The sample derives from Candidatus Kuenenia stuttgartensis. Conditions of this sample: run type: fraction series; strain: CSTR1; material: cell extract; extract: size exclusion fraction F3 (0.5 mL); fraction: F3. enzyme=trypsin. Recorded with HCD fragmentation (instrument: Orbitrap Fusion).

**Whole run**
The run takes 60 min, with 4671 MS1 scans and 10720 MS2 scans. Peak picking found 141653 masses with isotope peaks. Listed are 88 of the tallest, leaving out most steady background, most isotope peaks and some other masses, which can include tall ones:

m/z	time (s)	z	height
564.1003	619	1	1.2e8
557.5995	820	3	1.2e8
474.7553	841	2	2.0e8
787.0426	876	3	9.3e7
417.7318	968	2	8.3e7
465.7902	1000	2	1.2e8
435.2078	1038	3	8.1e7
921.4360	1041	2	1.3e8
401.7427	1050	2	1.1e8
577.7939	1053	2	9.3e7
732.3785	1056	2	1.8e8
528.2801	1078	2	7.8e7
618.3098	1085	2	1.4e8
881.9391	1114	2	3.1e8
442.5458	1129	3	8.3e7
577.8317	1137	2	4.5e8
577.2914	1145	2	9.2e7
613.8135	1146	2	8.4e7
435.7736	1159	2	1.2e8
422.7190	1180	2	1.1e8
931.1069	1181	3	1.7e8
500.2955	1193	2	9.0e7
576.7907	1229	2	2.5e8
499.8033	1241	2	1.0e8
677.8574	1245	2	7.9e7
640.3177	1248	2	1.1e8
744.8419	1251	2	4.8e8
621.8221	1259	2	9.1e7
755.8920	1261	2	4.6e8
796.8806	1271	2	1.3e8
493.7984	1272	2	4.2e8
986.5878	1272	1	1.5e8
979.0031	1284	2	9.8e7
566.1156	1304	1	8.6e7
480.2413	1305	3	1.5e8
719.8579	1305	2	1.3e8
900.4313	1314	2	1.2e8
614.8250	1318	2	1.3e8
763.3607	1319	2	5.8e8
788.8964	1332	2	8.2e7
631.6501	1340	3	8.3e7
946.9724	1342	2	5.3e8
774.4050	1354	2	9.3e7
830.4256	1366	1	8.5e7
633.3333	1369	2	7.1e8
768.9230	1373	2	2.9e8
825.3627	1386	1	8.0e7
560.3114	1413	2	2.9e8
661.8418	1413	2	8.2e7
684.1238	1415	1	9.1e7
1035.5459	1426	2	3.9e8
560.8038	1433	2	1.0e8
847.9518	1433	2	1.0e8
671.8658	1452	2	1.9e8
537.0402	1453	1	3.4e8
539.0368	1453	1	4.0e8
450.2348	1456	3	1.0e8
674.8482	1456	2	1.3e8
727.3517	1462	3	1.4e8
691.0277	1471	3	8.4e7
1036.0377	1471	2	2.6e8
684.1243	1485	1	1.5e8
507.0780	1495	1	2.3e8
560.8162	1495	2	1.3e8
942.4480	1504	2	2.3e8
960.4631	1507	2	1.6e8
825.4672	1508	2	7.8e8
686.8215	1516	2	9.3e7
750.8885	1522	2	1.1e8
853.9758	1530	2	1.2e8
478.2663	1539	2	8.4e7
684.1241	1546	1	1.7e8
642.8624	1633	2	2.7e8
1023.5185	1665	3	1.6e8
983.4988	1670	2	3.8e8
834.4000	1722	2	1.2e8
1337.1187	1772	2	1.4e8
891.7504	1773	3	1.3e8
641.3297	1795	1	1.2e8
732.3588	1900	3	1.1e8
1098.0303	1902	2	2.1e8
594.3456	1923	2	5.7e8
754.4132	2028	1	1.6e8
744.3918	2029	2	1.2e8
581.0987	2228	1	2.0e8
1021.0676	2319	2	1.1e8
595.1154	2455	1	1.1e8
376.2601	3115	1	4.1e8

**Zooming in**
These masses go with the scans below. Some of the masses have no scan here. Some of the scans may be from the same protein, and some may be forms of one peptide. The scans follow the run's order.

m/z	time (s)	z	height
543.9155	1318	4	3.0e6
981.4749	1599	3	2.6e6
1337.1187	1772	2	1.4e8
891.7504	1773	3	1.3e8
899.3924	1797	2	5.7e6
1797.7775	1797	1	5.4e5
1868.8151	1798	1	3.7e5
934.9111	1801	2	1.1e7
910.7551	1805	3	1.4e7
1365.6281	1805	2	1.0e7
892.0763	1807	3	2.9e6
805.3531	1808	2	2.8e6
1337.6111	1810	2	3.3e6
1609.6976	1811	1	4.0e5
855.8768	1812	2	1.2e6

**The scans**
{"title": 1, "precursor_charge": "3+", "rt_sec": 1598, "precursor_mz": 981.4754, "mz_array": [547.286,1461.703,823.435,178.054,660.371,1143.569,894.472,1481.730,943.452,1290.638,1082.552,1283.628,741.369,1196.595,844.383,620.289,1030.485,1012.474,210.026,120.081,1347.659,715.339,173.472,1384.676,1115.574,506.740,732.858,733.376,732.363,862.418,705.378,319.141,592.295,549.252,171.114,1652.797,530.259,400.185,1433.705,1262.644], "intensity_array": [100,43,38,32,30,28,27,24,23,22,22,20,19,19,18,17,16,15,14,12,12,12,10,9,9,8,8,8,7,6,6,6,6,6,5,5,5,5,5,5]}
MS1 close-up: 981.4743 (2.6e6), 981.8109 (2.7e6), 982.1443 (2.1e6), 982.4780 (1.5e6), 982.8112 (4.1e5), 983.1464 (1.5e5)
Proposed peptide: IRDTNDEVSLFGNPTSNTSAYLPSSTR, almost certain, 99%
From: S-layer protein (KsCSTR_09970, A0A6G7GLF5, Kuenenia stuttgartiensis)
Peak identities:
y5	547.286
y6	660.371
y7	823.435
y8	894.472
y10	1082.552
y11	1196.595
y12	1283.628
y13	1384.676
y14	1481.730
y14²⁺	741.369
y16	1652.797
b6	715.339
b7	844.383
b8	943.452
b9	1030.485
b10	1143.569
b11	1290.638
b12	1347.659
b13	1461.703
y5-NH3	530.259
y14-H2O²⁺	732.363
y14-NH3²⁺	732.858
b9-H2O	1012.474
b9-H2O²⁺	506.740
a10	1115.574
a11	1262.644
a13	1433.705
int. FGN	319.141
int. NPTS	400.185
immonium F	120.081

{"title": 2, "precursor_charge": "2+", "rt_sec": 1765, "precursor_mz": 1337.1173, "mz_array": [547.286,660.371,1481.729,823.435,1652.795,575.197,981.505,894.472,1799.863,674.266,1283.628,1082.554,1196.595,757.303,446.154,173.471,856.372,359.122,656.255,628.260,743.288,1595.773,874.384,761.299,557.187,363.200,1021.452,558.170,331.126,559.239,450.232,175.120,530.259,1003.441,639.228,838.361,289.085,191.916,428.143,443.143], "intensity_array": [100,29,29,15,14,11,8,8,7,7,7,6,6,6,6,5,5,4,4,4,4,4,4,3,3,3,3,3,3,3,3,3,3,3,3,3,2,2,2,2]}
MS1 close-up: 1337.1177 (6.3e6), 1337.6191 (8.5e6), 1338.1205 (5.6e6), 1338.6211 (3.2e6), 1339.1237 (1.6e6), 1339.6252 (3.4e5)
Compared with scan 1, the neutral mass is about 269.18 Da lighter. The peaks in common include that scan's y6, y7, y8, y10, y11, y12, y14 and y16. Moved by the same mass: that scan's b6 to 446.154 (b4 here), b7 to 575.197 (b5 here), b8 to 674.266 (b6 here), b9 to 761.299 (b7 here), b10 to 874.384 (b8 here).
Proposed peptide: DTNDEVSLFGNPTSNTSAYLPSSTR, almost certain, 99%
From: S-layer protein (KsCSTR_09970, A0A6G7GLF5, Kuenenia stuttgartiensis)
Peak identities:
y1	175.120
y3	363.200
y4	450.232
y5	547.286
y6	660.371
y7	823.435
y8	894.472
y9	981.505
y10	1082.554
y11	1196.595
y12	1283.628
y14	1481.729
y15	1595.773
y16	1652.795
y17	1799.863
b3	331.126
b4	446.154
b5	575.197
b6	674.266
b7	761.299
b8	874.384
b9	1021.452
y5-NH3	530.259
b4-H2O	428.143
b5-H2O	557.187
b5-NH3	558.170
b6-H2O	656.255
b7-H2O	743.288
b8-H2O	856.372
b9-H2O	1003.441
int. NDE	359.122

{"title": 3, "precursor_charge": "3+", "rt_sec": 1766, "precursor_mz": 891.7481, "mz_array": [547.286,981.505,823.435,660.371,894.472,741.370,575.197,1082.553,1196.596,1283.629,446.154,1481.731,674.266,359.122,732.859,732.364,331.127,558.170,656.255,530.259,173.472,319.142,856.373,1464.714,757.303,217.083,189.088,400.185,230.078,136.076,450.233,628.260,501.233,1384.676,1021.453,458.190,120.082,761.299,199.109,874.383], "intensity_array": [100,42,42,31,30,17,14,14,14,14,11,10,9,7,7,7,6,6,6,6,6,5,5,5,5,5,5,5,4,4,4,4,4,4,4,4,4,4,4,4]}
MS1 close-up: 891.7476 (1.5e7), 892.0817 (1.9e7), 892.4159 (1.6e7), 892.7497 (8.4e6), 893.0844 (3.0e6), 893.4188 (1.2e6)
Same neutral mass as scan 2, in a different charge state and at about the same time. Shared peaks include that scan's y6, y7, y8, y9, y10, y11, y12 and y14.
Proposed peptide: DTNDEVSLFGNPTSNTSAYLPSSTR, almost certain, 99%
From: S-layer protein (KsCSTR_09970, A0A6G7GLF5, Kuenenia stuttgartiensis)
Peak identities:
y4	450.233
y5	547.286
y6	660.371
y7	823.435
y8	894.472
y9	981.505
y10	1082.553
y11	1196.596
y12	1283.629
y13	1384.676
y14	1481.731
y14²⁺	741.370
b2	217.083
b3	331.127
b4	446.154
b5	575.197
b6	674.266
b7	761.299
b8	874.383
b9	1021.453
y5-NH3	530.259
y14-NH3	1464.714
y14-H2O²⁺	732.364
y14-NH3²⁺	732.859
b5-NH3	558.170
b6-H2O	656.255
b8-H2O	856.373
a2	189.088
int. PT	199.109
int. ND	230.078
int. FGN	319.142
int. NDE	359.122
int. NPTS	400.185
int. NDEV	458.190
int. PTSNT	501.233
immonium F	120.082
immonium Y	136.076

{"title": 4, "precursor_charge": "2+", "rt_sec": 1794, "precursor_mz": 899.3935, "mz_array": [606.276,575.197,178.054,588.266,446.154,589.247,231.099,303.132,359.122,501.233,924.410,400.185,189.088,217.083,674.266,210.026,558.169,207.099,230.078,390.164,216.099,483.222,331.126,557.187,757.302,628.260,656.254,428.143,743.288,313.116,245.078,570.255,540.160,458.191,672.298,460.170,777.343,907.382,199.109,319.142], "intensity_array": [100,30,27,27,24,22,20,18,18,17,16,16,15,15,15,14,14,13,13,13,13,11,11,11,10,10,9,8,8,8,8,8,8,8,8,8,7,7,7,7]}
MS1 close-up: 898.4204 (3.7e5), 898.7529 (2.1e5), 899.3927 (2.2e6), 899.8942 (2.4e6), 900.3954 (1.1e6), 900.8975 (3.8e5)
Compared with scan 2, this peptide measures about 875.45 Da lighter. The peaks in common include that scan's b3, b4, b5 and b6. Moved by the same mass: scan 2's y14 to 606.276 (y6 here), y16 to 777.343 (y8 here), y17 to 924.410 (y9 here).
Proposed peptide: DTNDEVSLFGNPTSNTS, almost certain, 99%
From: S-layer protein (KsCSTR_09970, A0A6G7GLF5, Kuenenia stuttgartiensis)
Peak identities:
y2	207.099
y6	606.276
y8	777.343
y9	924.410
b2	217.083
b3	331.126
b4	446.154
b5	575.197
b6	674.266
y4-H2O	390.164
y6-H2O	588.266
y6-NH3	589.247
y9-NH3	907.382
b3-H2O	313.116
b4-H2O	428.143
b5-H2O	557.187
b5-NH3	558.169
b6-H2O	656.254
b7-H2O	743.288
a2	189.088
a3	303.132
int. PT	199.109
int. TN	216.099
int. ND	230.078
int. DE	245.078
int. FGN	319.142
int. NDE	359.122
int. NPTS	400.185
int. NDEV	458.191
int. TNDE	460.170
int. PTSNT	501.233

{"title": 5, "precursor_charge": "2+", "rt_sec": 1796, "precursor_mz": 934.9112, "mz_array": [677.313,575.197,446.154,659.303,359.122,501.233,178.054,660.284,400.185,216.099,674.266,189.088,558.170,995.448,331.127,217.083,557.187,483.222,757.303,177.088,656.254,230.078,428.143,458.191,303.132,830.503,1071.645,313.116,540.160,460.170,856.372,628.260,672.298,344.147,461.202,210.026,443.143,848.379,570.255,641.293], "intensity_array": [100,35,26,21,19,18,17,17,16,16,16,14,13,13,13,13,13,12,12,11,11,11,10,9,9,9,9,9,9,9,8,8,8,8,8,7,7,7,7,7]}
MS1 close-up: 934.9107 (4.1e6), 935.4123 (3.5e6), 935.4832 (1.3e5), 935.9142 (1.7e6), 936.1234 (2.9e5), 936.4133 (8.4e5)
Against scan 4, this peptide measures about 71.04 Da heavier. The peaks in common include scan 4's b2, b3, b4, b5 and b6. Shifted by that mass: scan 4's y6 to 677.313 (y7 here), y8 to 848.379 (y9 here), y9 to 995.448 (y10 here).
Proposed peptide: DTNDEVSLFGNPTSNTSA, almost certain, 99%
From: S-layer protein (KsCSTR_09970, A0A6G7GLF5, Kuenenia stuttgartiensis)
Peak identities:
y2	177.088
y7	677.313
y9	848.379
y10	995.448
b2	217.083
b3	331.127
b4	446.154
b5	575.197
b6	674.266
y5-H2O	461.202
y7-H2O	659.303
y7-NH3	660.284
b3-H2O	313.116
b4-H2O	428.143
b5-H2O	557.187
b5-NH3	558.170
b6-H2O	656.254
b8-H2O	856.372
a2	189.088
a3	303.132
int. TN	216.099
int. ND	230.078
int. DEV	344.147
int. NDE	359.122
int. NPTS	400.185
int. NDEV	458.191
int. TNDE	460.170
int. PTSNT	501.233

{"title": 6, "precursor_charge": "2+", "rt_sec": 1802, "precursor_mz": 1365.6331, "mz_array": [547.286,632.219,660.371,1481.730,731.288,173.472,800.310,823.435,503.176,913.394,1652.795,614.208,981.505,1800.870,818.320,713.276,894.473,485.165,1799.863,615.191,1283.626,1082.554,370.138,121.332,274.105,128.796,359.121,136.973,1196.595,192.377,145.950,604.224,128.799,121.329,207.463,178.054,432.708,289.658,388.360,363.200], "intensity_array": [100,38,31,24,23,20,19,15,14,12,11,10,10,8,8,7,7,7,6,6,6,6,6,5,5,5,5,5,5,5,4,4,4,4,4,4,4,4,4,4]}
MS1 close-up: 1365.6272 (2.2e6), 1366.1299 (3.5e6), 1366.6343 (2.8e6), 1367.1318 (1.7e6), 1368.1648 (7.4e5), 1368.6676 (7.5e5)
Compared with scan 3, this peptide measures about 57.03 Da heavier. The peaks in common include scan 3's y6, y7, y8, y9, y10, y11, y12 and y14. Shifted by that mass: scan 3's b2 to 274.105, b4 to 503.176, b5 to 632.219, b6 to 731.288, b7 to 818.320.
Proposed peptide: (cam)-DTNDEVSLFGNPTSNTSAYLPSSTR, more likely than not, 75%; else anything else, less likely, 25%
From: S-layer protein (KsCSTR_09970, A0A6G7GLF5, Kuenenia stuttgartiensis), if the peptide is right
Peak identities:
y3	363.200
y5	547.286
y6	660.371
y7	823.435
y8	894.473
y9	981.505
y10	1082.554
y11	1196.595
y12	1283.626
y14	1481.730
y16	1652.795
y17	1799.863
b2	274.105
b4	503.176
b5	632.219
b6	731.288
b7	818.320
b3-H2O	370.138
b4-H2O	485.165
b5-H2O	614.208
b5-NH3	615.191
b6-H2O	713.276
b7-H2O	800.310
b8-H2O	913.394
a5	604.224
int. NDE	359.121
y17 isotope	1800.870

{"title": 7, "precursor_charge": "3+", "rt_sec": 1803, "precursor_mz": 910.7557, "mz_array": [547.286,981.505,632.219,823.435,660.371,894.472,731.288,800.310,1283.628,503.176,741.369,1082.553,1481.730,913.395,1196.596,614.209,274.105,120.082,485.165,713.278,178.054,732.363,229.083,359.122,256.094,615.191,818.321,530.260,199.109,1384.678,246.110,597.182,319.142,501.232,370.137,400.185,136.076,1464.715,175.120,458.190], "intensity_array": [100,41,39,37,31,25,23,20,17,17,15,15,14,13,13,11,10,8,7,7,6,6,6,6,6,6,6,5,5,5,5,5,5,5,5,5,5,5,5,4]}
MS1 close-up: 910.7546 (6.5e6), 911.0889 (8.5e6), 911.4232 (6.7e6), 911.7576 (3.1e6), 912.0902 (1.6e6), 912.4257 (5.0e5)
Against scan 3, the neutral mass is about 57.02 Da heavier. Recurring here: scan 3's y8, y9, y10, y11, y12, y13, y14 and y14²⁺. Shifted by that mass: that scan's b2 to 274.105, b4 to 503.176, b5 to 632.219, b6 to 731.288, b7 to 818.321.
Proposed peptide: (cam)-DTNDEVSLFGNPTSNTSAYLPSSTR, more likely than not, 70%; else anything else, less likely, 30%
From: S-layer protein (KsCSTR_09970, A0A6G7GLF5, Kuenenia stuttgartiensis), if the peptide is right
Peak identities:
y1	175.120
y5	547.286
y6	660.371
y7	823.435
y8	894.472
y9	981.505
y10	1082.553
y11	1196.596
y12	1283.628
y13	1384.678
y14	1481.730
y14²⁺	741.369
b2	274.105
b4	503.176
b5	632.219
b6	731.288
b7	818.321
y5-NH3	530.260
y14-NH3	1464.715
y14-H2O²⁺	732.363
b2-H2O	256.094
b3-H2O	370.137
b4-H2O	485.165
b5-H2O	614.209
b5-NH3	615.191
b6-H2O	713.278
b7-H2O	800.310
b8-H2O	913.395
a2	246.110
int. PT	199.109
int. FGN	319.142
int. NDE	359.122
int. NPTS	400.185
int. NDEV	458.190
int. PTSNT	501.232
immonium F	120.082
immonium Y	136.076

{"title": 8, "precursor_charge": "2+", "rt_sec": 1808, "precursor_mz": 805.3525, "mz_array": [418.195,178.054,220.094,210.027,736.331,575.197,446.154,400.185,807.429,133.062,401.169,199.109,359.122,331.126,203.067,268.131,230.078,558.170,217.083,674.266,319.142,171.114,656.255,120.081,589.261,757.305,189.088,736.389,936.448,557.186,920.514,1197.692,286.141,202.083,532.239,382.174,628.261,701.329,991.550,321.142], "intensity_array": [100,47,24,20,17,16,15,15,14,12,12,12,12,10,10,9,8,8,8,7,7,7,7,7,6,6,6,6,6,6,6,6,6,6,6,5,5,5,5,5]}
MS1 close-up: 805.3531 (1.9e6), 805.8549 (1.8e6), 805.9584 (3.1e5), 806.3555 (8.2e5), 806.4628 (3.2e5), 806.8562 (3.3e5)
Relative to scan 4, the neutral mass is about 188.08 Da lighter. The peaks in common include scan 4's b2, b3, b4, b5 and b6. Shifted by that mass: that scan's y6 to 418.195 (y4 here), y8 to 589.261 (y6 here), y9 to 736.331 (y7 here).
Proposed peptide: DTNDEVSLFGNPTSN, almost certain, 99%
From: S-layer protein (KsCSTR_09970, A0A6G7GLF5, Kuenenia stuttgartiensis)
Peak identities:
y1	133.062
y2	220.094
y3	321.142
y4	418.195
y5	532.239
y6	589.261
y7	736.331
y9	936.448
b2	217.083
b3	331.126
b4	446.154
b5	575.197
b6	674.266
y2-H2O	202.083
y2-NH3	203.067
y4-H2O	400.185
y4-NH3	401.169
b5-H2O	557.186
b5-NH3	558.170
b6-H2O	656.255
a2	189.088
int. PT-CO	171.114
int. PT	199.109
int. ND	230.078
int. PTS-H2O	268.131
int. PTS	286.141
int. FGN	319.142
int. NDE	359.122
immonium F	120.081

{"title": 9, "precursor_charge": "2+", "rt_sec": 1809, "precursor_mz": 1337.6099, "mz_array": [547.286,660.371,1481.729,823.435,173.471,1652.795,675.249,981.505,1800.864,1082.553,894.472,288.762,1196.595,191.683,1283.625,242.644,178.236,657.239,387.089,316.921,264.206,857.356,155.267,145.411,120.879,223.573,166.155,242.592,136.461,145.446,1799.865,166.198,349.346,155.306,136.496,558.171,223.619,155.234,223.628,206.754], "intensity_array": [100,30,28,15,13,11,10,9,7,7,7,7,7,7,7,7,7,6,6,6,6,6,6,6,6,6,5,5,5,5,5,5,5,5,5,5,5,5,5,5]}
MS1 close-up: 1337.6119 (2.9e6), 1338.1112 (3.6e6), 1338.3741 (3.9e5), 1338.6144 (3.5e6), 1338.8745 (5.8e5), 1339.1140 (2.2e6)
Relative to scan 3, this peptide measures about 0.98 Da heavier. Shared peaks include scan 3's y6, y7, y8, y9, y10, y11, y12 and y14. Shifted by that mass: scan 3's b6 to 675.249.
Proposed peptide: DTN(deam)DEVSLFGNPTSNTSAYLPSSTR, highly likely, 90%
From: S-layer protein (KsCSTR_09970, A0A6G7GLF5, Kuenenia stuttgartiensis)
Peak identities:
y5	547.286
y6	660.371
y7	823.435
y8	894.472
y9	981.505
y10	1082.553
y11	1196.595
y12	1283.625
y14	1481.729
y16	1652.795
y17	1799.865
b6	675.249
b5-H2O	558.171
b6-H2O	657.239
b8-H2O	857.356
y17 isotope	1800.864

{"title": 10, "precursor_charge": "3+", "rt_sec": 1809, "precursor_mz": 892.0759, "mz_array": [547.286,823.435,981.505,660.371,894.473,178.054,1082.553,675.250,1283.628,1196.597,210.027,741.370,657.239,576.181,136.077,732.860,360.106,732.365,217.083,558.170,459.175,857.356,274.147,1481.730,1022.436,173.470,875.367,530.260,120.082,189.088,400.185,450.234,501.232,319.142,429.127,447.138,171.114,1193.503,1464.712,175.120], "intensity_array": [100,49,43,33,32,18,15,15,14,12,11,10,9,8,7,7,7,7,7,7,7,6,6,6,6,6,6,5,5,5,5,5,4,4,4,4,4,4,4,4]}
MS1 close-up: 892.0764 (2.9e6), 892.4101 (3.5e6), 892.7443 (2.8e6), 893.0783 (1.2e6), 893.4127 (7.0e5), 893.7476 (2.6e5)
Same neutral mass as scan 9, in a different charge state and at about the same time. Shared peaks include scan 9's y6, y7, y8, y9, y10, y11, y12 and y14.
Proposed peptide: DTN(deam)DEVSLFGNPTSNTSAYLPSSTR, almost certain, 98%
From: S-layer protein (KsCSTR_09970, A0A6G7GLF5, Kuenenia stuttgartiensis)
Peak identities:
y1	175.120
y4	450.234
y5	547.286
y5²⁺	274.147
y6	660.371
y7	823.435
y8	894.473
y9	981.505
y10	1082.553
y11	1196.597
y12	1283.628
y14	1481.730
y14²⁺	741.370
b2	217.083
b4	447.138
b5	576.181
b6	675.250
b8	875.367
b9	1022.436
b11	1193.503
y5-NH3	530.260
y14-NH3	1464.712
y14-H2O²⁺	732.365
y14-NH3²⁺	732.860
b4-H2O	429.127
b5-H2O	558.170
b6-H2O	657.239
b8-H2O	857.356
a2	189.088
int. FGN	319.142
int. N(deam)DE	360.106
int. NPTS	400.185
int. N(deam)DEV	459.175
int. PTSNT	501.232
immonium F	120.082
immonium Y	136.077

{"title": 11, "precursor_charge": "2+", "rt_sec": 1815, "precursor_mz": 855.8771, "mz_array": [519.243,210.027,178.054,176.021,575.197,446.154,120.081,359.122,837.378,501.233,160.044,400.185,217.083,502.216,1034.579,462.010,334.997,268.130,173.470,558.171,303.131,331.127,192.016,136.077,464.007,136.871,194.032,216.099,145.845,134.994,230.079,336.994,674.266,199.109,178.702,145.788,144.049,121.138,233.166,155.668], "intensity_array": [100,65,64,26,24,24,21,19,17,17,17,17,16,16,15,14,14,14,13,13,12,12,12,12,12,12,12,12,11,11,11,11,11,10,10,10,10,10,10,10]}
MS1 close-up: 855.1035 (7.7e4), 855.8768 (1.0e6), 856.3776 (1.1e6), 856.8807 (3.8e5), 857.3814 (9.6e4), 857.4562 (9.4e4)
Against scan 4, the neutral mass is about 87.03 Da lighter. Recurring here: scan 4's b2, b3, b4, b5 and b6. Shifted by that mass: scan 4's y6 to 519.243 (y5 here), y9 to 837.378 (y8 here).
Proposed peptide: DTNDEVSLFGNPTSNT, highly likely, 90%
From: S-layer protein (KsCSTR_09970, A0A6G7GLF5, Kuenenia stuttgartiensis)
Peak identities:
y5	519.243
y8	837.378
b2	217.083
b3	331.127
b4	446.154
b5	575.197
b6	674.266
y2-H2O	216.099
y5-H2O	501.233
y5-NH3	502.216
b5-NH3	558.171
a3	303.131
int. NDE	359.122
int. NPTS	400.185
immonium F	120.081

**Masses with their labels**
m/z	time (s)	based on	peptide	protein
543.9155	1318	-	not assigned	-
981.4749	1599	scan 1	IRDTNDEVSLFGNPTSNTSAYLPSSTR	S-layer protein (A0A6G7GLF5)
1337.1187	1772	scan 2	DTNDEVSLFGNPTSNTSAYLPSSTR	S-layer protein (A0A6G7GLF5)
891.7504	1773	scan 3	DTNDEVSLFGNPTSNTSAYLPSSTR	S-layer protein (A0A6G7GLF5)
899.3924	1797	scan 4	DTNDEVSLFGNPTSNTS	S-layer protein (A0A6G7GLF5)
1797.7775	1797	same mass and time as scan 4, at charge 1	DTNDEVSLFGNPTSNTS	S-layer protein (A0A6G7GLF5)
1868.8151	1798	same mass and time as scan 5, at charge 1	DTNDEVSLFGNPTSNTSA	S-layer protein (A0A6G7GLF5)
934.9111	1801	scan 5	DTNDEVSLFGNPTSNTSA	S-layer protein (A0A6G7GLF5)
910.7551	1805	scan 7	(cam)-DTNDEVSLFGNPTSNTSAYLPSSTR (uncertain)	S-layer protein (A0A6G7GLF5), if the peptide is right
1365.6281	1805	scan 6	(cam)-DTNDEVSLFGNPTSNTSAYLPSSTR (uncertain)	S-layer protein (A0A6G7GLF5), if the peptide is right
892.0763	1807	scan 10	DTN(deam)DEVSLFGNPTSNTSAYLPSSTR	S-layer protein (A0A6G7GLF5)
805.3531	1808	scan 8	DTNDEVSLFGNPTSN	S-layer protein (A0A6G7GLF5)
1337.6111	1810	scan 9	DTN(deam)DEVSLFGNPTSNTSAYLPSSTR	S-layer protein (A0A6G7GLF5)
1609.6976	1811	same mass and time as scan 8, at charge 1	DTNDEVSLFGNPTSN	S-layer protein (A0A6G7GLF5)
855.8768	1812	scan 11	DTNDEVSLFGNPTSNT	S-layer protein (A0A6G7GLF5)

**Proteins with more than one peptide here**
- Scans 1, 2, 3, 4, 5, 8, 9, 10 and 11: 6 peptides of S-layer protein (KsCSTR_09970, A0A6G7GLF5, Kuenenia stuttgartiensis). These scans cover residues 392-418 of its 1563 residues. Scans 6 and 7 may belong here too.